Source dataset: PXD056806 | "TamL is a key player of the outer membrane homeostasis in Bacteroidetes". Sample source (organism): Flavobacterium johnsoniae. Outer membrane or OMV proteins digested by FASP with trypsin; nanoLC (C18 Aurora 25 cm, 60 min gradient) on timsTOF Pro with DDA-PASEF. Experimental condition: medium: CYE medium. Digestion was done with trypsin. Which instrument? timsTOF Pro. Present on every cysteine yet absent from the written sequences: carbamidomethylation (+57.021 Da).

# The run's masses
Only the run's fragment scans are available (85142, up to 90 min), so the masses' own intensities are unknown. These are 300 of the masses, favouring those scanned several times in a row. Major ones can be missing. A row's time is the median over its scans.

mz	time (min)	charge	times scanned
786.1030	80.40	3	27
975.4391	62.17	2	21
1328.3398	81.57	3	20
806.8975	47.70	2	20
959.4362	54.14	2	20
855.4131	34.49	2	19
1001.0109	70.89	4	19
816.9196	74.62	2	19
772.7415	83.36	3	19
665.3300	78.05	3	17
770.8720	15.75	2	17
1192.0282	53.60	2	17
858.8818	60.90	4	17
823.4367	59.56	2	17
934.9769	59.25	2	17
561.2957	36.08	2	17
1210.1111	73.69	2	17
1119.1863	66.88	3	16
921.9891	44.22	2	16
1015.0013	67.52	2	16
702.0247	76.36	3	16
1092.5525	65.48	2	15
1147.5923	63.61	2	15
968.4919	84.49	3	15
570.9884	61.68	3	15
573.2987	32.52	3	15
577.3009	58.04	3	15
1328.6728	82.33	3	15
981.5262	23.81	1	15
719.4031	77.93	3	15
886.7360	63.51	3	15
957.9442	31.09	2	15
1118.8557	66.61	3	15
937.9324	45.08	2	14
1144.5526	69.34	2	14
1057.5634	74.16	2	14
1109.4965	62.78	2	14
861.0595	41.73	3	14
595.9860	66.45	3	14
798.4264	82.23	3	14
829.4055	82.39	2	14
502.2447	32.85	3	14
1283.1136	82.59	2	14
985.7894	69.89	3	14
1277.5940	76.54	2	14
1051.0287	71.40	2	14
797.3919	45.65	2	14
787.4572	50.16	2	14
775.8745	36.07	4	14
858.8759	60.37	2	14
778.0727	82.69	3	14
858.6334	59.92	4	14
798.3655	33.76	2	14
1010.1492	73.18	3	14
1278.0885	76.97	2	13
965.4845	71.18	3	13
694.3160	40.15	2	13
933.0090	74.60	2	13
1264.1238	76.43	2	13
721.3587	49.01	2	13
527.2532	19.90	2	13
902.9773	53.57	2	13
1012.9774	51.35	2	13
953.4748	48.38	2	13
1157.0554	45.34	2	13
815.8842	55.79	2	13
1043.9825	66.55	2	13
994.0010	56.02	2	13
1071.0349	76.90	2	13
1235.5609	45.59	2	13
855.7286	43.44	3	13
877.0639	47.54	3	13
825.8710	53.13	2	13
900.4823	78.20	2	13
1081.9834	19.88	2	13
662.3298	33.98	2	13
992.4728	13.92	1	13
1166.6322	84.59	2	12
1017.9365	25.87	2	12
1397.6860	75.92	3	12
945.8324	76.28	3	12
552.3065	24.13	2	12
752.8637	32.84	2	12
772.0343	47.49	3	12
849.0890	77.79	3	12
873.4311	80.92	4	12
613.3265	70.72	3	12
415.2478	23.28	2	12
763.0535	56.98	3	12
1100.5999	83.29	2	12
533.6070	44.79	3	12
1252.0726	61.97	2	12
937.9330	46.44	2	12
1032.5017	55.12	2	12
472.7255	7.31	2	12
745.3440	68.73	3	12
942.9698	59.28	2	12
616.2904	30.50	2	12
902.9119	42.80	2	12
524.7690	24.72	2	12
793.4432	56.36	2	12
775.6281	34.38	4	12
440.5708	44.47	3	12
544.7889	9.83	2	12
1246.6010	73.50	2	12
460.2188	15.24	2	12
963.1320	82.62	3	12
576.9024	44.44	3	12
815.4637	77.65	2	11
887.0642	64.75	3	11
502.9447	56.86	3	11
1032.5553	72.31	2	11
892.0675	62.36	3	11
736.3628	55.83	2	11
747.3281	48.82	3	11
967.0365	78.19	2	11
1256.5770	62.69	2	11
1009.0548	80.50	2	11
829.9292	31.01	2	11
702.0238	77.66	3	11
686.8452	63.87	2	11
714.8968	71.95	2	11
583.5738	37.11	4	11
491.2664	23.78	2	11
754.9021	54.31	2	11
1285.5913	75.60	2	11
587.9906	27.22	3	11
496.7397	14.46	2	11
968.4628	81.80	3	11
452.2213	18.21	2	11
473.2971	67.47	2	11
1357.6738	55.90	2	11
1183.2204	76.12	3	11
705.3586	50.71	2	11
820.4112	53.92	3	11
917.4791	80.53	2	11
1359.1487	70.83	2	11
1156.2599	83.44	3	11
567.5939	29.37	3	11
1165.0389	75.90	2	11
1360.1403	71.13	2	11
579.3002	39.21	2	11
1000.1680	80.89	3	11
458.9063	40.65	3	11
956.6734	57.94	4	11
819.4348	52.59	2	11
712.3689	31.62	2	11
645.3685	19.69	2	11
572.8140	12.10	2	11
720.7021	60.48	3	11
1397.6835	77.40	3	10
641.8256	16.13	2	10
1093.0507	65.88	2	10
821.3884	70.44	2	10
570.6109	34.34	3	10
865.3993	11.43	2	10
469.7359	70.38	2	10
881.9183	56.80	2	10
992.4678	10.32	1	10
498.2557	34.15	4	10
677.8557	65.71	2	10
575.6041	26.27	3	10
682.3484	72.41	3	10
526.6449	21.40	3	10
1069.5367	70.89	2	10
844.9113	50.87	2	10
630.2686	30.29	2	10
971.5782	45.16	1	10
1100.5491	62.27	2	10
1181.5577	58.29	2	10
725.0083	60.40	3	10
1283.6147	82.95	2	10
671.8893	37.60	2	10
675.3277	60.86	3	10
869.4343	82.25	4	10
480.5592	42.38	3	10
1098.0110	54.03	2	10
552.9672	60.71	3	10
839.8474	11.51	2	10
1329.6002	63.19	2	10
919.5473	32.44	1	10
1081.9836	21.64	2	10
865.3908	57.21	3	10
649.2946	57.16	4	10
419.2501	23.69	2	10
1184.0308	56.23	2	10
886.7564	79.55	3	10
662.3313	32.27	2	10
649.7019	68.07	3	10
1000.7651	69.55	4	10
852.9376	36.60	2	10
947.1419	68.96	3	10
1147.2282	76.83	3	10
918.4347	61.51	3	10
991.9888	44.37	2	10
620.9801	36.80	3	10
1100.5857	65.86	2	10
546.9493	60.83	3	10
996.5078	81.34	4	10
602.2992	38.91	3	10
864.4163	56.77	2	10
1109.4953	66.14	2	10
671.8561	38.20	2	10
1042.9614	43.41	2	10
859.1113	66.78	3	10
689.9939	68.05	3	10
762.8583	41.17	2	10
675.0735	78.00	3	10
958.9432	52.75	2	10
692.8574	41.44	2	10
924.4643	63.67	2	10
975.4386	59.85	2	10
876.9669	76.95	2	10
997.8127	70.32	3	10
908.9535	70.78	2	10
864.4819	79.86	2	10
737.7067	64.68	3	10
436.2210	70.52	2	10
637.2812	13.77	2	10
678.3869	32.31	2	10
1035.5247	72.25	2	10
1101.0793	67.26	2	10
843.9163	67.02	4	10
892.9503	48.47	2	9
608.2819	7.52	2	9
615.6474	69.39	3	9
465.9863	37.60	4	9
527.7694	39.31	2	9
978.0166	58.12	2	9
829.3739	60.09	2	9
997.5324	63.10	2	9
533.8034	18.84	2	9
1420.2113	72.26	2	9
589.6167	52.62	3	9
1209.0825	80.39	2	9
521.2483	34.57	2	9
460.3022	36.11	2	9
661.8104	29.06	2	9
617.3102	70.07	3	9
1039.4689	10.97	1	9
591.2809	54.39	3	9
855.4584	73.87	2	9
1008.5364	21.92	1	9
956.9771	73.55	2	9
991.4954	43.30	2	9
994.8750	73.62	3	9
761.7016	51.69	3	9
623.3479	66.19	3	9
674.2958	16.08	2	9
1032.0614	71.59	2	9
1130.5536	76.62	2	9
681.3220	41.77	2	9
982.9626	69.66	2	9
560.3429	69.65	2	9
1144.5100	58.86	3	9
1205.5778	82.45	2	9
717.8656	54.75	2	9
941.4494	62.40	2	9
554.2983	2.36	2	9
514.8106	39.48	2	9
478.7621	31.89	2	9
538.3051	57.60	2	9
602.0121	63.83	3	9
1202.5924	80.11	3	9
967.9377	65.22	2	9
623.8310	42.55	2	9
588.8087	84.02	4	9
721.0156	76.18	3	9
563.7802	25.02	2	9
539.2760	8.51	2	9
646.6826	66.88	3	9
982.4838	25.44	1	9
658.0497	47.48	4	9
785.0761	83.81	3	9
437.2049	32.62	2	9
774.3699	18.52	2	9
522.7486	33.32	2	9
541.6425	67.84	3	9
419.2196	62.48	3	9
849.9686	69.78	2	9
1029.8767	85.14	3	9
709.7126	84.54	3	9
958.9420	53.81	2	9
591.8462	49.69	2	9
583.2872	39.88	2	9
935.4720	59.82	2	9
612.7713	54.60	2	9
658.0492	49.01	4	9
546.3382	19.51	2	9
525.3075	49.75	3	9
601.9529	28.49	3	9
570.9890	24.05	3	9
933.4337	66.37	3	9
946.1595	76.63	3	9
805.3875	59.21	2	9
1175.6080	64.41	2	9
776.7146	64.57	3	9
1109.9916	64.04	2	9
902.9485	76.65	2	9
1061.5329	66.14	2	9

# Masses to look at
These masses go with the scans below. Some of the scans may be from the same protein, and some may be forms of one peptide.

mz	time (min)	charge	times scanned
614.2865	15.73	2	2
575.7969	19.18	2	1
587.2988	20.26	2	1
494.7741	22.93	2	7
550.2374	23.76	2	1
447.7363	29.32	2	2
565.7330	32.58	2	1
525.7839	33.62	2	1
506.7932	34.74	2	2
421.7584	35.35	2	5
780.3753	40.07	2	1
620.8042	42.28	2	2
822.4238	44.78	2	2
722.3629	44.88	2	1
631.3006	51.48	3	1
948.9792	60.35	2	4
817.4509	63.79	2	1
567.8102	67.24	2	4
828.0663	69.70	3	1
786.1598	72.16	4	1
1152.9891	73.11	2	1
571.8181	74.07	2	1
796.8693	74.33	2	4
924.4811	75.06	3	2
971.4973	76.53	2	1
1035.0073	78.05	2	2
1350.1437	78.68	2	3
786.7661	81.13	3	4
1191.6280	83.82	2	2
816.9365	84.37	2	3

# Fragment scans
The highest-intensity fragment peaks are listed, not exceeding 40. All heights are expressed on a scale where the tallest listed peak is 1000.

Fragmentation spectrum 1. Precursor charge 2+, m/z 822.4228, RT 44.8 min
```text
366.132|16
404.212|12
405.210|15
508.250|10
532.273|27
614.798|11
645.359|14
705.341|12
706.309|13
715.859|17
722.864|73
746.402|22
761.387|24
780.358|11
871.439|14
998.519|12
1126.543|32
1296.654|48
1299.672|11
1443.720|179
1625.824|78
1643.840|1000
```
Rank 1: TVFGLENHTIQEGAK (prob. 0.99)
Annotated peaks:
```text
366.132|16 ?
404.212|12 y4
405.210|15 b4
508.250|10 ?
532.273|27 y5
614.798|11 ?
645.359|14 y6
705.341|12 b13-NH3^2
706.309|13 ?
715.859|17 ?
722.864|73 ?
746.402|22 y7
761.387|24 b7
780.358|11 ?
871.439|14 ?
998.519|12 ?
1126.543|32 y10
1296.654|48 y12
1299.672|11 ?
1443.720|179 y13
1625.824|78 ?
1643.840|1000 parent
```

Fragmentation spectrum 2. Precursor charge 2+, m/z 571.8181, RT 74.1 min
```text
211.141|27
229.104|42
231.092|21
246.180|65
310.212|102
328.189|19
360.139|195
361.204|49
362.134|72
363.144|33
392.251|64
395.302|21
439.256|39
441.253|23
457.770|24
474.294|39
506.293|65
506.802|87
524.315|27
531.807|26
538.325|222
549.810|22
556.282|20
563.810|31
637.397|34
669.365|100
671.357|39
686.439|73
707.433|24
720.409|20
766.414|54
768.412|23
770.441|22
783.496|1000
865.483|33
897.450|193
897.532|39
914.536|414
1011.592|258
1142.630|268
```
Rank 1: MPMPIVLDVK (prob. 0.99)
Annotated peaks:
```text
211.141|27 internal PI
229.104|42 b2
231.092|21 ?
246.180|65 y2
310.212|102 internal PIV
328.189|19 ?
360.139|195 b3
361.204|49 y3
362.134|72 ?
363.144|33 ?
392.251|64 y7^2
395.302|21 ?
439.256|39 ?
441.253|23 internal MPIV
457.770|24 y8^2
474.294|39 y4
506.293|65 y9^2
506.802|87 ?
524.315|27 ?
531.807|26 ?
538.325|222 ?
549.810|22 ?
556.282|20 ?
563.810|31 ?
637.397|34 ?
669.365|100 ?
671.357|39 ?
686.439|73 y6
707.433|24 ?
720.409|20 ?
766.414|54 ?
768.412|23 ?
770.441|22 ?
783.496|1000 y7
865.483|33 ?
897.450|193 b8
897.532|39 ?
914.536|414 y8
1011.592|258 y9
1142.630|268 parent
```

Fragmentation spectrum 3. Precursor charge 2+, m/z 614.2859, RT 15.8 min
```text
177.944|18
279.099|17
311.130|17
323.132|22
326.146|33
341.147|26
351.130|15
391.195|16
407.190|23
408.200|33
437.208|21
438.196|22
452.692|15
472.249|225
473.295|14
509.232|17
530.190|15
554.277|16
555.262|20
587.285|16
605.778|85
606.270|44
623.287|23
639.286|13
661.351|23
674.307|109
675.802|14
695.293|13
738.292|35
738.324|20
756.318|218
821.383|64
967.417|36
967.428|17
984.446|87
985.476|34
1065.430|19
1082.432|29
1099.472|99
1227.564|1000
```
Rank 1: KDYFSDPNNK (prob. 0.99)
Annotated peaks:
```text
177.944|18 ?
279.099|17 internal DY
311.130|17 ?
323.132|22 ?
326.146|33 internal PNN
341.147|26 ?
351.130|15 ?
391.195|16 ?
407.190|23 b3
408.200|33 ?
437.208|21 ?
438.196|22 ?
452.692|15 ?
472.249|225 y4
473.295|14 ?
509.232|17 ?
530.190|15 ?
554.277|16 ?
555.262|20 ?
587.285|16 y5
605.778|85 parent-NH3^2
606.270|44 ?
623.287|23 b5-H2O
639.286|13 ?
661.351|23 ?
674.307|109 y6
675.802|14 ?
695.293|13 ?
738.292|35 ?
738.324|20 b6-H2O
756.318|218 b6
821.383|64 y7
967.417|36 b8
967.428|17 ?
984.446|87 y8
985.476|34 ?
1065.430|19 ?
1082.432|29 y9-NH3
1099.472|99 y9
1227.564|1000 parent
```

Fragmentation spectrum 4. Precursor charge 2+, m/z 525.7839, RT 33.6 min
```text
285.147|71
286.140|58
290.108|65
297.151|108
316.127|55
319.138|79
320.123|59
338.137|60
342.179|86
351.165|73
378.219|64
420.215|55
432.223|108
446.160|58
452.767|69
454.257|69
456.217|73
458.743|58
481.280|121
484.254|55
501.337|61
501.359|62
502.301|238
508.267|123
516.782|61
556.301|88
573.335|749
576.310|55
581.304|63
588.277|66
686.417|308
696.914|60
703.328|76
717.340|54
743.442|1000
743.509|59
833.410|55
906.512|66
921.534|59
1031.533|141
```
Rank 1: GSYGIAGNIAK (prob. 0.99)
Annotated peaks:
```text
285.147|71 ?
286.140|58 ?
290.108|65 ?
297.151|108 ?
316.127|55 ?
319.138|79 ?
320.123|59 ?
338.137|60 ?
342.179|86 ?
351.165|73 ?
378.219|64 ?
420.215|55 ?
432.223|108 ?
446.160|58 ?
452.767|69 ?
454.257|69 ?
456.217|73 ?
458.743|58 ?
481.280|121 ?
484.254|55 ?
501.337|61 ?
501.359|62 ?
502.301|238 y5
508.267|123 ?
516.782|61 parent-H2O^2
556.301|88 y6-NH3
573.335|749 y6
576.310|55 ?
581.304|63 ?
588.277|66 b7-H2O
686.417|308 y7
696.914|60 ?
703.328|76 ?
717.340|54 ?
743.442|1000 y8
743.509|59 ?
833.410|55 b9
906.512|66 y9
921.534|59 ?
1031.533|141 ?
```

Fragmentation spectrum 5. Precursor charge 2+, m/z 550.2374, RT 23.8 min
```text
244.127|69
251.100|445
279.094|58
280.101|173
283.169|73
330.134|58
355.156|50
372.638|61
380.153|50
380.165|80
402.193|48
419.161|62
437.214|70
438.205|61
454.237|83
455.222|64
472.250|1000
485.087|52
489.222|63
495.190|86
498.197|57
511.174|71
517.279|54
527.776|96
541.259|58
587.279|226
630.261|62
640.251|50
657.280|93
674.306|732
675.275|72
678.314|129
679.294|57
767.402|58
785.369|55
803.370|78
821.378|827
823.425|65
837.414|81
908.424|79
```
Compared with scan 3, this peptide measures about 128.10 Da lighter. Recurring here: scan 3's y4, y5, y6 and y7. Moved by the same mass: that scan's b3 to 279.094 (b2 here).
Rank 1: DYFSDPNNK (prob. 0.99)
Annotated peaks:
```text
244.127|69 y2-NH3
251.100|445 a2
279.094|58 b2
280.101|173 ?
283.169|73 ?
330.134|58 ?
355.156|50 ?
372.638|61 ?
380.153|50 ?
380.165|80 ?
402.193|48 y7-H2O^2
419.161|62 ?
437.214|70 ?
438.205|61 ?
454.237|83 y4-H2O
455.222|64 y4-NH3
472.250|1000 y4
485.087|52 ?
489.222|63 ?
495.190|86 b4-H2O
498.197|57 ?
511.174|71 ?
517.279|54 ?
527.776|96 ?
541.259|58 ?
587.279|226 y5
630.261|62 ?
640.251|50 ?
657.280|93 y6-NH3
674.306|732 y6
675.275|72 ?
678.314|129 ?
679.294|57 ?
767.402|58 ?
785.369|55 ?
803.370|78 y7-H2O
821.378|827 y7
823.425|65 ?
837.414|81 ?
908.424|79 ?
```

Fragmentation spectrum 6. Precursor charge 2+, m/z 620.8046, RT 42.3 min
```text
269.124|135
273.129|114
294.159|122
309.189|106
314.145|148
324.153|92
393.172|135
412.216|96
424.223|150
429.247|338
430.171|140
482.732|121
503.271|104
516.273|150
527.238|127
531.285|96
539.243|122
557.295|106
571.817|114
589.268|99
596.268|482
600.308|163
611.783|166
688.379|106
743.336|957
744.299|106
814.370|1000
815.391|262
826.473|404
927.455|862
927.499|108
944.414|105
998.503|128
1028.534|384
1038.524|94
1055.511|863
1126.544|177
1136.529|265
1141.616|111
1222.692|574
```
Rank 1: NAGAIAFGDYNK (prob. 0.99)
Annotated peaks:
```text
269.124|135 ?
273.129|114 ?
294.159|122 ?
309.189|106 ?
314.145|148 b4
324.153|92 ?
393.172|135 ?
412.216|96 ?
424.223|150 y3
429.247|338 ?
430.171|140 ?
482.732|121 ?
503.271|104 ?
516.273|150 ?
527.238|127 ?
531.285|96 ?
539.243|122 y4
557.295|106 ?
571.817|114 ?
589.268|99 ?
596.268|482 y5
600.308|163 ?
611.783|166 ?
688.379|106 ?
743.336|957 y6
744.299|106 ?
814.370|1000 y7
815.391|262 ?
826.473|404 ?
927.455|862 y8
927.499|108 ?
944.414|105 ?
998.503|128 y9
1028.534|384 ?
1038.524|94 ?
1055.511|863 y10
1126.544|177 y11
1136.529|265 ?
1141.616|111 ?
1222.692|574 ?
```

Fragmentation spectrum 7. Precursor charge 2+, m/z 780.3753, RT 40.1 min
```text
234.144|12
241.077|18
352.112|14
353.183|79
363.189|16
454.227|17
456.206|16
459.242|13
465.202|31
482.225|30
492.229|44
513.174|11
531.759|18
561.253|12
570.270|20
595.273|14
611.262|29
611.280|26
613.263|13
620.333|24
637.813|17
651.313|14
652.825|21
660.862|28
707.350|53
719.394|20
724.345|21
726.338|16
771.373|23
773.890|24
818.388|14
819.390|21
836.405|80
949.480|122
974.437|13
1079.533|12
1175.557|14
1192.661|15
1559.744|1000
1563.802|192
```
Rank 1: (-17.03)-QIQEELESKEESK (prob. 0.99)
Annotated peaks:
```text
234.144|12 y2
241.077|18 ?
352.112|14 ?
353.183|79 b3
363.189|16 y3
454.227|17 a4
456.206|16 ?
459.242|13 ?
465.202|31 b4-NH3
482.225|30 b4
492.229|44 y4
513.174|11 ?
531.759|18 ?
561.253|12 ?
570.270|20 ?
595.273|14 y10-H2O^2
611.262|29 b5
611.280|26 ?
613.263|13 ?
620.333|24 y5
637.813|17 ?
651.313|14 ?
652.825|21 ?
660.862|28 ?
707.350|53 y6
719.394|20 ?
724.345|21 b6
726.338|16 ?
771.373|23 parent-H2O^2
773.890|24 ?
818.388|14 y7-H2O
819.390|21 ?
836.405|80 y7
949.480|122 y8
974.437|13 ?
1079.533|12 ?
1175.557|14 ?
1192.661|15 ?
1559.744|1000 parent
1563.802|192 ?
```

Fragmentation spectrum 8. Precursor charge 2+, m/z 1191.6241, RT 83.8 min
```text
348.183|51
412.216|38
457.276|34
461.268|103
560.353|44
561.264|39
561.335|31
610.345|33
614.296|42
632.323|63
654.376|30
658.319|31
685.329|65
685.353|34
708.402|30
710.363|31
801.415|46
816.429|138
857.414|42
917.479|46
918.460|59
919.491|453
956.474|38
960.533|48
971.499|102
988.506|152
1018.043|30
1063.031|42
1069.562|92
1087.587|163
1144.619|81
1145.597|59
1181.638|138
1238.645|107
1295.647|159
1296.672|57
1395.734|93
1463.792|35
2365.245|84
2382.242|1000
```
Rank 1: MNTITAAITAVGGYVPDFVLSNK (prob. 0.90)
Annotated peaks:
```text
348.183|51 y3
412.216|38 ?
457.276|34 ?
461.268|103 y4
560.353|44 ?
561.264|39 b5
561.335|31 ?
610.345|33 ?
614.296|42 b6-H2O
632.323|63 ?
654.376|30 ?
658.319|31 ?
685.329|65 b7-H2O
685.353|34 ?
708.402|30 ?
710.363|31 ?
801.415|46 ?
816.429|138 b8
857.414|42 ?
917.479|46 b9
918.460|59 ?
919.491|453 y8
956.474|38 ?
960.533|48 ?
971.499|102 b10-NH3
988.506|152 b10
1018.043|30 ?
1063.031|42 ?
1069.562|92 b11-H2O
1087.587|163 b11
1144.619|81 b12
1145.597|59 ?
1181.638|138 y10
1238.645|107 y11
1295.647|159 y12
1296.672|57 ?
1395.734|93 ?
1463.792|35 ?
2365.245|84 ?
2382.242|1000 parent
```

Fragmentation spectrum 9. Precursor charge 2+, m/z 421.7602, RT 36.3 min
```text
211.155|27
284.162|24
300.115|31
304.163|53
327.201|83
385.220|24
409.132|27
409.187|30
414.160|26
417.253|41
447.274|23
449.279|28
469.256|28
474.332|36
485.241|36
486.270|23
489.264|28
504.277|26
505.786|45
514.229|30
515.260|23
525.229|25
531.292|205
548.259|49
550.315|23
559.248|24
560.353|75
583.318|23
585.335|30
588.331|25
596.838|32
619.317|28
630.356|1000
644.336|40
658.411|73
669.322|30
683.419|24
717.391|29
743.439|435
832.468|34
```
Rank 1: VLVNIER (prob. 0.99)
Annotated peaks:
```text
211.155|27 ?
284.162|24 ?
300.115|31 ?
304.163|53 y2
327.201|83 ?
385.220|24 ?
409.132|27 ?
409.187|30 ?
414.160|26 ?
417.253|41 y3
447.274|23 ?
449.279|28 ?
469.256|28 ?
474.332|36 ?
485.241|36 ?
486.270|23 ?
489.264|28 ?
504.277|26 ?
505.786|45 ?
514.229|30 ?
515.260|23 ?
525.229|25 ?
531.292|205 y4
548.259|49 ?
550.315|23 ?
559.248|24 ?
560.353|75 ?
583.318|23 ?
585.335|30 ?
588.331|25 ?
596.838|32 ?
619.317|28 ?
630.356|1000 y5
644.336|40 ?
658.411|73 ?
669.322|30 ?
683.419|24 ?
717.391|29 ?
743.439|435 y6
832.468|34 ?
```

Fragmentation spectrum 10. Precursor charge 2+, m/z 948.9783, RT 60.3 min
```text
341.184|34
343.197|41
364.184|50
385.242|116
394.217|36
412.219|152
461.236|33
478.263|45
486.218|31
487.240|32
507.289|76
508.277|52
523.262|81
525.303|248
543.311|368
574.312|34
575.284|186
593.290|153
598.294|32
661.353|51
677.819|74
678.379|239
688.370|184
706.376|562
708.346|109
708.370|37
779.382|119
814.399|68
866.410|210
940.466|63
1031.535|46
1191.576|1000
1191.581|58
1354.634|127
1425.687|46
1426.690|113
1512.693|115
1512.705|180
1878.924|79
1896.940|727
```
Rank 1: SLALSAYPVESAGQGAYGR (prob. 0.85)
Annotated peaks:
```text
341.184|34 ?
343.197|41 internal ALSA
364.184|50 ?
385.242|116 b4
394.217|36 ?
412.219|152 ?
461.236|33 ?
478.263|45 ?
486.218|31 ?
487.240|32 ?
507.289|76 ?
508.277|52 ?
523.262|81 y5
525.303|248 b6-H2O
543.311|368 b6
574.312|34 ?
575.284|186 ?
593.290|153 ?
598.294|32 ?
661.353|51 ?
677.819|74 y13^2
678.379|239 a7
688.370|184 b7-H2O
706.376|562 b7
708.346|109 y7
708.370|37 ?
779.382|119 y8
814.399|68 ?
866.410|210 y9
940.466|63 parent-NH3^2
1031.535|46 b10
1191.576|1000 y12
1191.581|58 ?
1354.634|127 y13
1425.687|46 y14
1426.690|113 ?
1512.693|115 ?
1512.705|180 y15
1878.924|79 ?
1896.940|727 parent
```

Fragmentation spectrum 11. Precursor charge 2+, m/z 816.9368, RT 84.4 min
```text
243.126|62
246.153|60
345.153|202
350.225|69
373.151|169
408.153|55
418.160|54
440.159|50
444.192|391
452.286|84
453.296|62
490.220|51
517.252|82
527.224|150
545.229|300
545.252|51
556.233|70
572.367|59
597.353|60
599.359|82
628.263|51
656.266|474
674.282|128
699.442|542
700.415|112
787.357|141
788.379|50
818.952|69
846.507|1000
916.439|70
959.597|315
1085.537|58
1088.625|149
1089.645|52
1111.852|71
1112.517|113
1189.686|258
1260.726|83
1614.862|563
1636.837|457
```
Rank 1: AN(-17.03)GFATEIFPIGALTK (prob. 0.35)
Annotated peaks:
```text
243.126|62 ?
246.153|60 ?
345.153|202 ?
350.225|69 ?
373.151|169 b4
408.153|55 ?
418.160|54 ?
440.159|50 ?
444.192|391 b5
452.286|84 internal PIGAL
453.296|62 ?
490.220|51 ?
517.252|82 ?
527.224|150 b6-H2O
545.229|300 b6
545.252|51 ?
556.233|70 ?
572.367|59 ?
597.353|60 ?
599.359|82 ?
628.263|51 ?
656.266|474 b7-H2O
674.282|128 b7
699.442|542 y7
700.415|112 ?
787.357|141 b8
788.379|50 ?
818.952|69 ?
846.507|1000 y8
916.439|70 ?
959.597|315 y9
1085.537|58 ?
1088.625|149 y10
1089.645|52 ?
1111.852|71 ?
1112.517|113 ?
1189.686|258 y11
1260.726|83 y12
1614.862|563 ?
1636.837|457 ?
```

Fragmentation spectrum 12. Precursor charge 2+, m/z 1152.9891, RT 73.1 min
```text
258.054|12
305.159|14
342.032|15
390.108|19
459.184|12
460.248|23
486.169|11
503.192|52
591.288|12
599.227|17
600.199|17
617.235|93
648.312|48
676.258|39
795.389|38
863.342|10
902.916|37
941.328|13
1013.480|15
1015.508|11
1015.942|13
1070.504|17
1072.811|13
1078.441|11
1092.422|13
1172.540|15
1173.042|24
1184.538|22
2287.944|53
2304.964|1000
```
Rank 1: NCDINPDEYNGFAFGMGVER (prob. 0.99)
Annotated peaks:
```text
258.054|12 b2-NH3
305.159|14 ?
342.032|15 ?
390.108|19 b3
459.184|12 ?
460.248|23 y4
486.169|11 b4-NH3
503.192|52 b4
591.288|12 y5
599.227|17 b5-H2O
600.199|17 b5-NH3
617.235|93 b5
648.312|48 y6
676.258|39 internal PDEYNG
795.389|38 y7
863.342|10 ?
902.916|37 ?
941.328|13 b8-NH3
1013.480|15 y9
1015.508|11 ?
1015.942|13 y18^2
1070.504|17 y10
1072.811|13 ?
1078.441|11 ?
1092.422|13 ?
1172.540|15 ?
1173.042|24 ?
1184.538|22 y11
2287.944|53 ?
2304.964|1000 parent
```

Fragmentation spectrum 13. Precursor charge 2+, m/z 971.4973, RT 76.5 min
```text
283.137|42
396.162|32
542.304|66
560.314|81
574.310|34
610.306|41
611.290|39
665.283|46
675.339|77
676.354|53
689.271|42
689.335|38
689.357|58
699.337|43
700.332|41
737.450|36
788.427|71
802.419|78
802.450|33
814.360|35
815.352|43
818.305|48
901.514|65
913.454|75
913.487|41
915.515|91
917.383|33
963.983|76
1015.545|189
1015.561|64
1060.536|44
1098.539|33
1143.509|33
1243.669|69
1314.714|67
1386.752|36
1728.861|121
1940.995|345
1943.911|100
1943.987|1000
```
Rank 1: TIYSYADINILDASNLR (prob. 0.99)
Annotated peaks:
```text
283.137|42 ?
396.162|32 ?
542.304|66 y5-H2O
560.314|81 y5
574.310|34 ?
610.306|41 ?
611.290|39 ?
665.283|46 ?
675.339|77 y6
676.354|53 ?
689.271|42 ?
689.335|38 ?
689.357|58 ?
699.337|43 b6
700.332|41 ?
737.450|36 ?
788.427|71 y7
802.419|78 ?
802.450|33 ?
814.360|35 b7
815.352|43 ?
818.305|48 ?
901.514|65 y8
913.454|75 ?
913.487|41 ?
915.515|91 ?
917.383|33 ?
963.983|76 ?
1015.545|189 ?
1015.561|64 y9
1060.536|44 ?
1098.539|33 ?
1143.509|33 ?
1243.669|69 y11
1314.714|67 y12
1386.752|36 ?
1728.861|121 ?
1940.995|345 ?
1943.911|100 ?
1943.987|1000 ?
```

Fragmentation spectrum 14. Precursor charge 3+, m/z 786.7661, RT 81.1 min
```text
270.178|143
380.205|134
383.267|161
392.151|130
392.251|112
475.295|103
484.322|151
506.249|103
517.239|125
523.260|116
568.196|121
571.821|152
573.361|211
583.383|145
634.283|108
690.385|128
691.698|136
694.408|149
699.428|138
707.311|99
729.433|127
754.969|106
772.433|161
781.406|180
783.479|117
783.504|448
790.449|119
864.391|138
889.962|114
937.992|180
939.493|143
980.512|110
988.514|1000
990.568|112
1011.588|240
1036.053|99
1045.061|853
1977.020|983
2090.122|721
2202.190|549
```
Against scan 2, this peptide measures about 1215.65 Da heavier. Recurring here: that scan's y7, y7^2 and y9.
Rank 1: GVIITVENFDKMPMPIVLDVK (prob. 0.90)
Annotated peaks:
```text
270.178|143 b3
380.205|134 ?
383.267|161 b4
392.151|130 ?
392.251|112 y7^2
475.295|103 ?
484.322|151 b5
506.249|103 ?
517.239|125 ?
523.260|116 ?
568.196|121 ?
571.821|152 y10^2
573.361|211 y5
583.383|145 b6
634.283|108 ?
690.385|128 ?
691.698|136 ?
694.408|149 b7-H2O
699.428|138 ?
707.311|99 ?
729.433|127 ?
754.969|106 ?
772.433|161 ?
781.406|180 ?
783.479|117 ?
783.504|448 y7
790.449|119 ?
864.391|138 ?
889.962|114 ?
937.992|180 y16^2
939.493|143 ?
980.512|110 ?
988.514|1000 y17^2
990.568|112 ?
1011.588|240 y9
1036.053|99 y18-H2O^2
1045.061|853 y18^2
1977.020|983 ?
2090.122|721 ?
2202.190|549 y19
```

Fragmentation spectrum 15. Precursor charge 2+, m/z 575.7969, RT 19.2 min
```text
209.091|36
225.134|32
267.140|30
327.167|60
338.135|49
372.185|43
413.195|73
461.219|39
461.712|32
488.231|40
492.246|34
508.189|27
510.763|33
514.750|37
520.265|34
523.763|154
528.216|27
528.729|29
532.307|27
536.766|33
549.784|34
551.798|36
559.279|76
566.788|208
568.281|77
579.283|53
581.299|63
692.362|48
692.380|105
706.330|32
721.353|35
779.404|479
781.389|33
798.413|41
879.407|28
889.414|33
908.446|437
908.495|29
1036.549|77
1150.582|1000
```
Rank 1: NKESLEQFR (prob. 0.99)
Annotated peaks:
```text
209.091|36 ?
225.134|32 b2-H2O
267.140|30 ?
327.167|60 ?
338.135|49 ?
372.185|43 b3
413.195|73 ?
461.219|39 ?
461.712|32 ?
488.231|40 ?
492.246|34 ?
508.189|27 ?
510.763|33 ?
514.750|37 ?
520.265|34 ?
523.763|154 ?
528.216|27 ?
528.729|29 ?
532.307|27 ?
536.766|33 ?
549.784|34 ?
551.798|36 ?
559.279|76 ?
566.788|208 parent-H2O^2
568.281|77 ?
579.283|53 y4
581.299|63 ?
692.362|48 ?
692.380|105 y5
706.330|32 ?
721.353|35 ?
779.404|479 y6
781.389|33 ?
798.413|41 ?
879.407|28 ?
889.414|33 ?
908.446|437 y7
908.495|29 ?
1036.549|77 y8
1150.582|1000 parent
```

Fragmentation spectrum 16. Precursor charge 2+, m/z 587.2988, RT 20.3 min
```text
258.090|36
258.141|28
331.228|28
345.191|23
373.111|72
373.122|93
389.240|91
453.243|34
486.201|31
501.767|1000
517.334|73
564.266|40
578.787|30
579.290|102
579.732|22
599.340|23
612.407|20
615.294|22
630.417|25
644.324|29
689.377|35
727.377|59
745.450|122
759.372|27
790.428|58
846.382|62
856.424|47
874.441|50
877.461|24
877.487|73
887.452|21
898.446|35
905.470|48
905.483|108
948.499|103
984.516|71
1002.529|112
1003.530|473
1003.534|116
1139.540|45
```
Rank 1: GNPCDIKLEK (prob. 0.99)
Annotated peaks:
```text
258.090|36 internal PC
258.141|28 ?
331.228|28 ?
345.191|23 ?
373.111|72 ?
373.122|93 ?
389.240|91 y3
453.243|34 y7^2
486.201|31 internal PCDI
501.767|1000 y8^2
517.334|73 y4
564.266|40 ?
578.787|30 parent-NH3^2
579.290|102 ?
579.732|22 ?
599.340|23 ?
612.407|20 y5-H2O
615.294|22 ?
630.417|25 y5
644.324|29 ?
689.377|35 ?
727.377|59 internal PCDIKL
745.450|122 y6
759.372|27 ?
790.428|58 ?
846.382|62 ?
856.424|47 ?
874.441|50 ?
877.461|24 ?
877.487|73 ?
887.452|21 ?
898.446|35 b8
905.470|48 y7
905.483|108 ?
948.499|103 ?
984.516|71 y8-H2O
1002.529|112 y8
1003.530|473 ?
1003.534|116 y8 isotope
1139.540|45 ?
```

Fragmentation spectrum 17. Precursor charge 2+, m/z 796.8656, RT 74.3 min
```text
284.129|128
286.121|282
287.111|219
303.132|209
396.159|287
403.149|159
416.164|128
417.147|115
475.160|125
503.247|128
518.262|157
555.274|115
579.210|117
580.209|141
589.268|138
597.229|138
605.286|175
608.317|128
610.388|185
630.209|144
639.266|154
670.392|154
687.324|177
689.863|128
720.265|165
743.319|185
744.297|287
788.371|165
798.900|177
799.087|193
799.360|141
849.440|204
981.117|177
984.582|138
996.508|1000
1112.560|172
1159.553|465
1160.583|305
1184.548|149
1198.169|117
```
Rank 1: NSTMYFEITDFPK (prob. 0.90)
Annotated peaks:
```text
284.129|128 ?
286.121|282 ?
287.111|219 ?
303.132|209 b3
396.159|287 internal TMY
403.149|159 ?
416.164|128 b4-H2O
417.147|115 b4-NH3
475.160|125 ?
503.247|128 ?
518.262|157 ?
555.274|115 ?
579.210|117 ?
580.209|141 b5-NH3
589.268|138 ?
597.229|138 b5
605.286|175 ?
608.317|128 ?
610.388|185 ?
630.209|144 ?
639.266|154 ?
670.392|154 ?
687.324|177 y11-H2O^2
689.863|128 ?
720.265|165 ?
743.319|185 ?
744.297|287 b6
788.371|165 ?
798.900|177 ?
799.087|193 ?
799.360|141 ?
849.440|204 y7
981.117|177 ?
984.582|138 ?
996.508|1000 y8
1112.560|172 ?
1159.553|465 y9
1160.583|305 ?
1184.548|149 ?
1198.169|117 ?
```

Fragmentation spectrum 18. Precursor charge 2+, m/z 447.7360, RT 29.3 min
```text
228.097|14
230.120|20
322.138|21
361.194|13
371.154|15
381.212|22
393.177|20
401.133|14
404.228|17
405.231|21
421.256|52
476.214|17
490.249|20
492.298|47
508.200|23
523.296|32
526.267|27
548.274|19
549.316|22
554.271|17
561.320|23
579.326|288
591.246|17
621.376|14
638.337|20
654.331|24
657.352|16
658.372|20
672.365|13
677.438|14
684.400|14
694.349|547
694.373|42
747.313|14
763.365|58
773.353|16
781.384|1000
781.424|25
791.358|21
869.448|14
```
Rank 1: ISDSAFVR (prob. 0.99)
Annotated peaks:
```text
228.097|14 ?
230.120|20 ?
322.138|21 ?
361.194|13 ?
371.154|15 ?
381.212|22 ?
393.177|20 ?
401.133|14 ?
404.228|17 y3-NH3
405.231|21 ?
421.256|52 y3
476.214|17 ?
490.249|20 ?
492.298|47 y4
508.200|23 ?
523.296|32 ?
526.267|27 ?
548.274|19 ?
549.316|22 ?
554.271|17 ?
561.320|23 y5-H2O
579.326|288 y5
591.246|17 ?
621.376|14 ?
638.337|20 ?
654.331|24 ?
657.352|16 ?
658.372|20 ?
672.365|13 ?
677.438|14 ?
684.400|14 ?
694.349|547 y6
694.373|42 ?
747.313|14 ?
763.365|58 y7-H2O
773.353|16 ?
781.384|1000 y7
781.424|25 ?
791.358|21 ?
869.448|14 ?
```

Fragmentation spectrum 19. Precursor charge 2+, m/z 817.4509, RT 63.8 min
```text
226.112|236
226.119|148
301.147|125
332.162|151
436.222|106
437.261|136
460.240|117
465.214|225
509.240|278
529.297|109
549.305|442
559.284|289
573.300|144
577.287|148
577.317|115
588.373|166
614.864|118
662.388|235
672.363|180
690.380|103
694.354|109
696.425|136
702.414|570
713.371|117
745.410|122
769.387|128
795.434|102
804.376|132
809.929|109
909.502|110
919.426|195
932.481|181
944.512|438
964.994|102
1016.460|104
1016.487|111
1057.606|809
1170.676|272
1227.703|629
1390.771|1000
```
Rank 1: GSVYGILNQNQLVTK (prob. 0.99)
Annotated peaks:
```text
226.112|236 ?
226.119|148 b3-H2O
301.147|125 ?
332.162|151 ?
436.222|106 ?
437.261|136 ?
460.240|117 ?
465.214|225 ?
509.240|278 ?
529.297|109 y9^2
549.305|442 a6
559.284|289 b6-H2O
573.300|144 ?
577.287|148 b6
577.317|115 ?
588.373|166 y5
614.864|118 ?
662.388|235 a7
672.363|180 b7-H2O
690.380|103 b7
694.354|109 ?
696.425|136 ?
702.414|570 y6
713.371|117 ?
745.410|122 y13^2
769.387|128 ?
795.434|102 ?
804.376|132 ?
809.929|109 ?
909.502|110 ?
919.426|195 ?
932.481|181 b9
944.512|438 y8
964.994|102 ?
1016.460|104 ?
1016.487|111 ?
1057.606|809 y9
1170.676|272 y10
1227.703|629 y11
1390.771|1000 y12
```

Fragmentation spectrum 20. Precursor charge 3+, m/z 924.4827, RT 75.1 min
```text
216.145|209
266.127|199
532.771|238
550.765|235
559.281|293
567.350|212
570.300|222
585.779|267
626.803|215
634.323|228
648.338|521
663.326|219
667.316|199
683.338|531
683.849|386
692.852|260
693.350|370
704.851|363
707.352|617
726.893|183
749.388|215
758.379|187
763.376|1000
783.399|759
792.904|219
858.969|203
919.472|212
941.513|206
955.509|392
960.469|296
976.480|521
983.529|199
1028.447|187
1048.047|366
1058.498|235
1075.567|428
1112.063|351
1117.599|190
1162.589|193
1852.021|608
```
Rank 1: INTDTKEVYFATISIVNVGGPQNYK (prob. 0.60)
Annotated peaks:
```text
216.145|209 ?
266.127|199 ?
532.771|238 b9^2
550.765|235 ?
559.281|293 ?
567.350|212 ?
570.300|222 ?
585.779|267 ?
626.803|215 ?
634.323|228 ?
648.338|521 ?
663.326|219 ?
667.316|199 ?
683.338|531 b12-H2O^2
683.849|386 b12-NH3^2
692.852|260 ?
693.350|370 ?
704.851|363 ?
707.352|617 ?
726.893|183 ?
749.388|215 ?
758.379|187 ?
763.376|1000 y7
783.399|759 b14-H2O^2
792.904|219 ?
858.969|203 ?
919.472|212 ?
941.513|206 ?
955.509|392 b17^2
960.469|296 ?
976.480|521 y9
983.529|199 ?
1028.447|187 ?
1048.047|366 ?
1058.498|235 ?
1075.567|428 y10
1112.063|351 ?
1117.599|190 ?
1162.589|193 ?
1852.021|608 ?
```

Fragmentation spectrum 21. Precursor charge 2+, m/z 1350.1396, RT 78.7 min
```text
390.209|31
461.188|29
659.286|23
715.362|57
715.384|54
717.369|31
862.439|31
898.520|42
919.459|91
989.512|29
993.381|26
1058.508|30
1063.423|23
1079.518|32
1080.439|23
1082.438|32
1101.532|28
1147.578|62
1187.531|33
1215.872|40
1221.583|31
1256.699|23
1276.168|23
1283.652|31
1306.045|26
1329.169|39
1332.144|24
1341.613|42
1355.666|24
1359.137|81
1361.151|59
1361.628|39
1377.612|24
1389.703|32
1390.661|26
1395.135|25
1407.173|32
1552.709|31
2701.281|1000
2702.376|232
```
Rank 1: GTTSMNTNAMAPLYVIDGFPVENTR (prob. 0.90)
Annotated peaks:
```text
390.209|31 y3
461.188|29 ?
659.286|23 ?
715.362|57 ?
715.384|54 ?
717.369|31 ?
862.439|31 y7
898.520|42 ?
919.459|91 y8
989.512|29 ?
993.381|26 ?
1058.508|30 ?
1063.423|23 b11-NH3
1079.518|32 ?
1080.439|23 b11
1082.438|32 ?
1101.532|28 ?
1147.578|62 y10
1187.531|33 ?
1215.872|40 ?
1221.583|31 ?
1256.699|23 ?
1276.168|23 ?
1283.652|31 ?
1306.045|26 ?
1329.169|39 ?
1332.144|24 ?
1341.613|42 parent-NH3^2
1355.666|24 ?
1359.137|81 ?
1361.151|59 ?
1361.628|39 ?
1377.612|24 ?
1389.703|32 ?
1390.661|26 ?
1395.135|25 ?
1407.173|32 ?
1552.709|31 b15
2701.281|1000 ?
2702.376|232 ?
```

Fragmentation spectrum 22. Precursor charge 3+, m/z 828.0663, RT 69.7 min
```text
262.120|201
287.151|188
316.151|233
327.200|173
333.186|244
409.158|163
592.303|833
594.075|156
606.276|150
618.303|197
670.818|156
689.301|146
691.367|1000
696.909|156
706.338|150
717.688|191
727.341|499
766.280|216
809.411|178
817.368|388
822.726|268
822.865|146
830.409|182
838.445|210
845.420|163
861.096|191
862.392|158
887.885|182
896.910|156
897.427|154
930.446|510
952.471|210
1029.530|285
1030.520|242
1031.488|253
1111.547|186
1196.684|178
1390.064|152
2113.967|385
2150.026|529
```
Rank 1: WQPYNQLVNNDGTNFVSTAASR (prob. 0.90)
Annotated peaks:
```text
262.120|201 internal NF
287.151|188 a2
316.151|233 ?
327.200|173 internal LVN
333.186|244 y3
409.158|163 ?
592.303|833 y6
594.075|156 ?
606.276|150 ?
618.303|197 ?
670.818|156 ?
689.301|146 b5
691.367|1000 y7
696.909|156 ?
706.338|150 ?
717.688|191 ?
727.341|499 y14^2
766.280|216 ?
809.411|178 ?
817.368|388 b6
822.726|268 ?
822.865|146 ?
830.409|182 ?
838.445|210 y8
845.420|163 ?
861.096|191 ?
862.392|158 ?
887.885|182 ?
896.910|156 ?
897.427|154 y17^2
930.446|510 b7
952.471|210 y9
1029.530|285 b8
1030.520|242 ?
1031.488|253 ?
1111.547|186 ?
1196.684|178 ?
1390.064|152 ?
2113.967|385 ?
2150.026|529 b19
```

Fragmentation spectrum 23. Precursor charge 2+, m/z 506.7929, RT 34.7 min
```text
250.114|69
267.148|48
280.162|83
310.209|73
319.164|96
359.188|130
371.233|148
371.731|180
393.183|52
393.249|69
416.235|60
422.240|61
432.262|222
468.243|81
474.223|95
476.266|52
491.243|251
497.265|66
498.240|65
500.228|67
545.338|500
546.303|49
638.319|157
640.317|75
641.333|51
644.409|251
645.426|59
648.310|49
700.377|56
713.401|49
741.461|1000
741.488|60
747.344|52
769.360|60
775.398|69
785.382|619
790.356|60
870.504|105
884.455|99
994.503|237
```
Rank 1: AAEPVIIGSR (prob. 0.99)
Annotated peaks:
```text
250.114|69 ?
267.148|48 ?
280.162|83 ?
310.209|73 ?
319.164|96 ?
359.188|130 ?
371.233|148 y7^2
371.731|180 ?
393.183|52 ?
393.249|69 ?
416.235|60 ?
422.240|61 ?
432.262|222 y4
468.243|81 b5
474.223|95 ?
476.266|52 ?
491.243|251 ?
497.265|66 ?
498.240|65 ?
500.228|67 ?
545.338|500 y5
546.303|49 ?
638.319|157 ?
640.317|75 ?
641.333|51 ?
644.409|251 y6
645.426|59 ?
648.310|49 ?
700.377|56 ?
713.401|49 ?
741.461|1000 y7
741.488|60 ?
747.344|52 ?
769.360|60 ?
775.398|69 ?
785.382|619 ?
790.356|60 ?
870.504|105 y8
884.455|99 ?
994.503|237 ?
```
Further peaks fit a co-eluting peptide: QVFFNETK (2+, m/z 506.76): y4 491.243, y5 638.319, y6 785.382, y7 884.455

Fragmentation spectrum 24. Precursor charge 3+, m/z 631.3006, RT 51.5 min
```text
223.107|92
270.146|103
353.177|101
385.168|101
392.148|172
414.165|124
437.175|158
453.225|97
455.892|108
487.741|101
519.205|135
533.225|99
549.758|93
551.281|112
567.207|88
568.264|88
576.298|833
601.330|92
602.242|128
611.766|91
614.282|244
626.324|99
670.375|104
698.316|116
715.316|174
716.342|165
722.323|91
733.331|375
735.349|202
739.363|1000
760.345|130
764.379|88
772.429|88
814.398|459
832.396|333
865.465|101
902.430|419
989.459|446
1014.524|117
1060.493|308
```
Rank 1: ISSDTQTVASYYSLDNK (prob. 0.90)
Annotated peaks:
```text
223.107|92 ?
270.146|103 b3-H2O
353.177|101 ?
385.168|101 b4-H2O
392.148|172 ?
414.165|124 internal SYY
437.175|158 ?
453.225|97 ?
455.892|108 ?
487.741|101 ?
519.205|135 ?
533.225|99 ?
549.758|93 ?
551.281|112 ?
567.207|88 ?
568.264|88 ?
576.298|833 y5
601.330|92 ?
602.242|128 ?
611.766|91 ?
614.282|244 b6-H2O
626.324|99 ?
670.375|104 ?
698.316|116 ?
715.316|174 b7-H2O
716.342|165 ?
722.323|91 y6-NH3
733.331|375 b7
735.349|202 ?
739.363|1000 y6
760.345|130 ?
764.379|88 ?
772.429|88 ?
814.398|459 b8-H2O
832.396|333 b8
865.465|101 ?
902.430|419 y7
989.459|446 y8
1014.524|117 ?
1060.493|308 y9
```

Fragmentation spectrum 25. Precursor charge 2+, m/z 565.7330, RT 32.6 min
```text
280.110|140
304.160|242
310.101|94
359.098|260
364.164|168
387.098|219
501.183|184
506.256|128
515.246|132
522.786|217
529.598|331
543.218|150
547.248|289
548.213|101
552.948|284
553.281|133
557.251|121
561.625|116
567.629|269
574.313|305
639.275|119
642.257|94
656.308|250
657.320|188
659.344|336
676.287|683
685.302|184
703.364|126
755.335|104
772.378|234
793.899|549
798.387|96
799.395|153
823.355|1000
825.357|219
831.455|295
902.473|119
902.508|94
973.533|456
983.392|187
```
Rank 1: FCFEQDER (prob. 0.99)
Annotated peaks:
```text
280.110|140 a2
304.160|242 y2
310.101|94 ?
359.098|260 ?
364.164|168 ?
387.098|219 ?
501.183|184 ?
506.256|128 ?
515.246|132 ?
522.786|217 ?
529.598|331 ?
543.218|150 ?
547.248|289 y4
548.213|101 ?
552.948|284 ?
553.281|133 ?
557.251|121 ?
561.625|116 ?
567.629|269 ?
574.313|305 ?
639.275|119 ?
642.257|94 ?
656.308|250 ?
657.320|188 ?
659.344|336 ?
676.287|683 y5
685.302|184 ?
703.364|126 ?
755.335|104 ?
772.378|234 ?
793.899|549 ?
798.387|96 ?
799.395|153 ?
823.355|1000 y6
825.357|219 ?
831.455|295 ?
902.473|119 ?
902.508|94 ?
973.533|456 ?
983.392|187 y7
```

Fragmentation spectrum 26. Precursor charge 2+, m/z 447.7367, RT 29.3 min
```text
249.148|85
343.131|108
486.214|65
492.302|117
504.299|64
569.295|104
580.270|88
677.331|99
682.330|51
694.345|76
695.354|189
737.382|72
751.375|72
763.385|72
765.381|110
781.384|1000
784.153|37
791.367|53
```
Same precursor as scan 18 and at about the same time. Recurring here: that scan's y4, y6 and y7.
Rank 1: ISDSAFVR (prob. 0.90)
Annotated peaks:
```text
249.148|85 ?
343.131|108 ?
486.214|65 ?
492.302|117 y4
504.299|64 ?
569.295|104 ?
580.270|88 ?
677.331|99 y6-NH3
682.330|51 ?
694.345|76 y6
695.354|189 ?
737.382|72 ?
751.375|72 ?
763.385|72 y7-H2O
765.381|110 ?
781.384|1000 y7
784.153|37 ?
791.367|53 ?
```

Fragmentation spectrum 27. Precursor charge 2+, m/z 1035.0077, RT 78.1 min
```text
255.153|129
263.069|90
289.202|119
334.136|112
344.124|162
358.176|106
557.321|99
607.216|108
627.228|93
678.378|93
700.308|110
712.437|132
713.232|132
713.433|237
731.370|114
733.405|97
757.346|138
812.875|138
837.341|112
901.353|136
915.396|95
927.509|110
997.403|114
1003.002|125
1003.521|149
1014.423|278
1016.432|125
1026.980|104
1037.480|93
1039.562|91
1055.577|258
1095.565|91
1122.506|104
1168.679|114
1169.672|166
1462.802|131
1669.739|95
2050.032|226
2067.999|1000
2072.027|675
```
Rank 1: DM(+15.99)QDTFFIQTNPDVLLR (prob. 0.90)
Annotated peaks:
```text
255.153|129 ?
263.069|90 b2
289.202|119 ?
334.136|112 ?
344.124|162 ?
358.176|106 ?
557.321|99 ?
607.216|108 ?
627.228|93 ?
678.378|93 ?
700.308|110 ?
712.437|132 y6
713.232|132 ?
713.433|237 ?
731.370|114 ?
733.405|97 ?
757.346|138 ?
812.875|138 ?
837.341|112 b7-CH4SO
901.353|136 b7
915.396|95 ?
927.509|110 y8
997.403|114 b8-NH3
1003.002|125 parent-CH4SO^2
1003.521|149 ?
1014.423|278 b8
1016.432|125 ?
1026.980|104 ?
1037.480|93 ?
1039.562|91 ?
1055.577|258 y9
1095.565|91 ?
1122.506|104 ?
1168.679|114 y10
1169.672|166 ?
1462.802|131 y12
1669.739|95 ?
2050.032|226 ?
2067.999|1000 ?
2072.027|675 ?
```

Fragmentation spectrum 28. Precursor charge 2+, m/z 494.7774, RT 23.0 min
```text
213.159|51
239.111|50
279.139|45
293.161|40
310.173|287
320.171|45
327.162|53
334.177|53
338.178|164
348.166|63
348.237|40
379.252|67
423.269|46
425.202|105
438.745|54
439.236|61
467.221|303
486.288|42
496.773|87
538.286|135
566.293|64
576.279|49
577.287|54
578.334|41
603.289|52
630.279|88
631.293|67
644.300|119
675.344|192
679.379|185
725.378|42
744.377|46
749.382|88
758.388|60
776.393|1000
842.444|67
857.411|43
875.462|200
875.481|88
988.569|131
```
Rank 1: IVTHLDYK (prob. 0.99)
Annotated peaks:
```text
213.159|51 b2
239.111|50 ?
279.139|45 ?
293.161|40 ?
310.173|287 y2
320.171|45 ?
327.162|53 ?
334.177|53 ?
338.178|164 y5^2
348.166|63 ?
348.237|40 ?
379.252|67 ?
423.269|46 ?
425.202|105 y3
438.745|54 ?
439.236|61 ?
467.221|303 internal THLD
486.288|42 ?
496.773|87 ?
538.286|135 y4
566.293|64 ?
576.279|49 ?
577.287|54 ?
578.334|41 ?
603.289|52 ?
630.279|88 ?
631.293|67 ?
644.300|119 ?
675.344|192 y5
679.379|185 b6
725.378|42 ?
744.377|46 ?
749.382|88 ?
758.388|60 y6-H2O
776.393|1000 y6
842.444|67 b7
857.411|43 ?
875.462|200 y7
875.481|88 ?
988.569|131 ?
```

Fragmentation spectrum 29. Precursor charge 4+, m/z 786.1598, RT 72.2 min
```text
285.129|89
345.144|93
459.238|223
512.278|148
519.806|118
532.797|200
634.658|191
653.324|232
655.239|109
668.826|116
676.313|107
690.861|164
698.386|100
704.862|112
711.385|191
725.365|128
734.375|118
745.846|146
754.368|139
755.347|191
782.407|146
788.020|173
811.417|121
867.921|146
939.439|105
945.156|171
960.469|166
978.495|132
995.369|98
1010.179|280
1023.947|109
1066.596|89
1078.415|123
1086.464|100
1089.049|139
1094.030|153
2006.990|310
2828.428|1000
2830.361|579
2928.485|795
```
Rank 1: LTVPGNHFVVASGELIN(+0.98)GQEVFSADHFKK (prob. 0.50) / LTVPGNHFVVASGELINGQ(+0.98)EVFSADHFKK (prob. 0.25)
Annotated peaks, assuming the first:
```text
285.129|89 ?
345.144|93 internal ASGE
459.238|223 ?
512.278|148 ?
519.806|118 ?
532.797|200 b10^2
634.658|191 ?
653.324|232 ?
655.239|109 ?
668.826|116 ?
676.313|107 ?
690.861|164 ?
698.386|100 ?
704.862|112 b14^2
711.385|191 ?
725.365|128 ?
734.375|118 ?
745.846|146 y13-NH3^2
754.368|139 y13^2
755.347|191 ?
782.407|146 ?
788.020|173 ?
811.417|121 ?
867.921|146 ?
939.439|105 ?
945.156|171 ?
960.469|166 y17^2
978.495|132 ?
995.369|98 ?
1010.179|280 y28^3
1023.947|109 ?
1066.596|89 ?
1078.415|123 ?
1086.464|100 ?
1089.049|139 y20^2
1094.030|153 ?
2006.990|310 y18
2828.428|1000 y26
2830.361|579 ?
2928.485|795 ?
```

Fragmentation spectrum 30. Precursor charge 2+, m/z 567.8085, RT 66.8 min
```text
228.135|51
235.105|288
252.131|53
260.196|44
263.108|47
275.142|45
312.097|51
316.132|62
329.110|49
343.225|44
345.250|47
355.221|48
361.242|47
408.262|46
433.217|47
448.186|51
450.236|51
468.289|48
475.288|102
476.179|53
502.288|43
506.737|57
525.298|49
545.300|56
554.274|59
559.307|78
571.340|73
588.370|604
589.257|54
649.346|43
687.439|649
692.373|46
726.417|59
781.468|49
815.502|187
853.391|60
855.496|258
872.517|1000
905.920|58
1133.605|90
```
Rank 1: DFGQVINTLK (prob. 0.99)
Annotated peaks:
```text
228.135|51 internal QV
235.105|288 a2
252.131|53 ?
260.196|44 y2
263.108|47 b2
275.142|45 ?
312.097|51 ?
316.132|62 ?
329.110|49 ?
343.225|44 ?
345.250|47 ?
355.221|48 ?
361.242|47 y3
408.262|46 ?
433.217|47 ?
448.186|51 b4
450.236|51 ?
468.289|48 ?
475.288|102 y4
476.179|53 ?
502.288|43 ?
506.737|57 ?
525.298|49 ?
545.300|56 ?
554.274|59 ?
559.307|78 parent-NH3^2
571.340|73 y5-NH3
588.370|604 y5
589.257|54 ?
649.346|43 ?
687.439|649 y6
692.373|46 ?
726.417|59 ?
781.468|49 ?
815.502|187 y7
853.391|60 ?
855.496|258 y8-NH3
872.517|1000 y8
905.920|58 ?
1133.605|90 ?
```

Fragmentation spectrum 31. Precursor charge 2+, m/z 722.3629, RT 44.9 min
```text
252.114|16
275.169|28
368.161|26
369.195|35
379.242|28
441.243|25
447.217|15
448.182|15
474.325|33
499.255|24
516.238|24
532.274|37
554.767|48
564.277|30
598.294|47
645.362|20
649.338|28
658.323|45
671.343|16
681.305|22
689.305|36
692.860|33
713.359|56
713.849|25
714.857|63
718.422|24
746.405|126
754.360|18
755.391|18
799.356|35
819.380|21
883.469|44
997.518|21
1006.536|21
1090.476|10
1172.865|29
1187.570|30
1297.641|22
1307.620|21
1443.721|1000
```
Against scan 1, this peptide measures about 200.12 Da lighter. The peaks in common include that scan's y5, y6 and y7.
Rank 1: FGLENHTIQEGAK (prob. 0.99)
Annotated peaks:
```text
252.114|16 ?
275.169|28 y3
368.161|26 ?
369.195|35 ?
379.242|28 ?
441.243|25 ?
447.217|15 b4
448.182|15 ?
474.325|33 ?
499.255|24 y9^2
516.238|24 ?
532.274|37 y5
554.767|48 y10-H2O^2
564.277|30 ?
598.294|47 ?
645.362|20 y6
649.338|28 ?
658.323|45 ?
671.343|16 ?
681.305|22 b6-NH3
689.305|36 ?
692.860|33 ?
713.359|56 parent-H2O^2
713.849|25 parent-NH3^2
714.857|63 ?
718.422|24 ?
746.405|126 y7
754.360|18 ?
755.391|18 ?
799.356|35 ?
819.380|21 ?
883.469|44 y8
997.518|21 y9
1006.536|21 ?
1090.476|10 ?
1172.865|29 ?
1187.570|30 ?
1297.641|22 b12
1307.620|21 ?
1443.721|1000 parent
```

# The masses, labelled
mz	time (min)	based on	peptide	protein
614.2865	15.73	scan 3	KDYFSDPNNK	Hypothetical lipoprotein (A5FNL0)
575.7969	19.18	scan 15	NKESLEQFR	pheS
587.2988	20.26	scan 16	GNPCDIKLEK	Hypothetical lipoprotein (A5FNL0)
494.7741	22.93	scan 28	IVTHLDYK	L-threonine aldolase (A0A1M7BE39)
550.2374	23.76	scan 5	DYFSDPNNK	Hypothetical lipoprotein (A5FNL0)
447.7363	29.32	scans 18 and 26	ISDSAFVR	Hypothetical lipoprotein (A5FNL0)
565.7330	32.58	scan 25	FCFEQDER	Hypothetical lipoprotein (A5FNL0)
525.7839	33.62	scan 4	GSYGIAGNIAK	SusC-like TonB-dependent receptor (A5FIC5)
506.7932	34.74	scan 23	AAEPVIIGSR	pheS
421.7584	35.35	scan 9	VLVNIER	fabH
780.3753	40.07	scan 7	(-17.03)-QIQEELESKEESK	pheS
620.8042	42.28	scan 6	NAGAIAFGDYNK	Amidohydrolase (A5FH47)
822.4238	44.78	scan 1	TVFGLENHTIQEGAK	Amidohydrolase (A5FH47)
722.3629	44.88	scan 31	FGLENHTIQEGAK	Amidohydrolase (A5FH47)
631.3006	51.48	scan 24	ISSDTQTVASYYSLDNK	Hypothetical lipoprotein (A5FNL0)
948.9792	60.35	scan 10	SLALSAYPVESAGQGAYGR	Aminopeptidase N-like protein peptidase family M1 (A5FEB2)
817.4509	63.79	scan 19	GSVYGILNQNQLVTK	Amidohydrolase (A5FH47)
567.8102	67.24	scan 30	DFGQVINTLK	pheS
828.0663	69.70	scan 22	WQPYNQLVNNDGTNFVSTAASR	SusC-like TonB-dependent receptor (A5FIC5)
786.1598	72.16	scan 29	LTVPGNHFVVASGELIN(+0.98)GQEVFSADHFKK (only a guess)	Aminopeptidase N-like protein peptidase family M1 (A5FEB2), if the peptide is right
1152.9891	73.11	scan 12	NCDINPDEYNGFAFGMGVER	pheS
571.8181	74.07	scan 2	MPMPIVLDVK	Aminopeptidase N-like protein peptidase family M1 (A5FEB2)
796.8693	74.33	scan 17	NSTMYFEITDFPK	Aminopeptidase N-like protein peptidase family M1 (A5FEB2)
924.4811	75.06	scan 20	INTDTKEVYFATISIVNVGGPQNYK (uncertain)	DUF3221 domain-containing protein (A0A1M5TA85), if the peptide is right
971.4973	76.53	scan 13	TIYSYADINILDASNLR	SusC-like TonB-dependent receptor (A5FIC5)
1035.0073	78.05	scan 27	DM(+15.99)QDTFFIQTNPDVLLR	pheS
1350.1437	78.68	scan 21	GTTSMNTNAMAPLYVIDGFPVENTR	SusC-like TonB-dependent receptor (A5FIC5)
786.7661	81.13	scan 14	GVIITVENFDKMPMPIVLDVK	Aminopeptidase N-like protein peptidase family M1 (A5FEB2)
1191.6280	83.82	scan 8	MNTITAAITAVGGYVPDFVLSNK	fabH
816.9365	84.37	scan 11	AN(-17.03)GFATEIFPIGALTK (only a guess)	Amidohydrolase (A5FH47), if the peptide is right

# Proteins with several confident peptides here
- Scans 1, 6, 19 and 31: 4 peptides of Amidohydrolase (Fjoh_2449, A5FH47). These scans cover residues 143-154, 353-367 and 402-416 of its 416 residues. Scan 11 may belong here too.
- Scans 2, 10, 14 and 17: 4 peptides of Aminopeptidase N-like protein peptidase family M1 (Fjoh_3437, A5FEB2). These scans cover residues 349-367, 589-609 and 697-709 of its 756 residues. Scan 29 may belong here too.
- Scans 3, 5, 16, 18, 24, 25 and 26: 6 peptides of Hypothetical lipoprotein (Fjoh_0174, A5FNL0). These scans cover residues 37-54, 84-93, 145-152 and 183-199 of its 250 residues.
- Scans 4, 13, 21 and 22: 4 peptides of SusC-like TonB-dependent receptor (Fjoh_2008, A5FIC5). These scans cover residues 270-294, 541-562, 824-834 and 1121-1137 of its 1198 residues.
- Scans 7, 12, 15, 23, 27 and 30: 6 peptides of Phenylalanine--tRNA ligase alpha subunit (pheS, A5FLW1). These scans cover residues 19-27, 54-63, 72-84, 93-102, 149-165 and 291-310 of its 339 residues.
- Scans 8 and 9: 2 peptides of Beta-ketoacyl-[acyl-carrier-protein] synthase III (fabH, A0A1M5TIL7). These scans cover residues 1-23 and 277-283 of its 332 residues.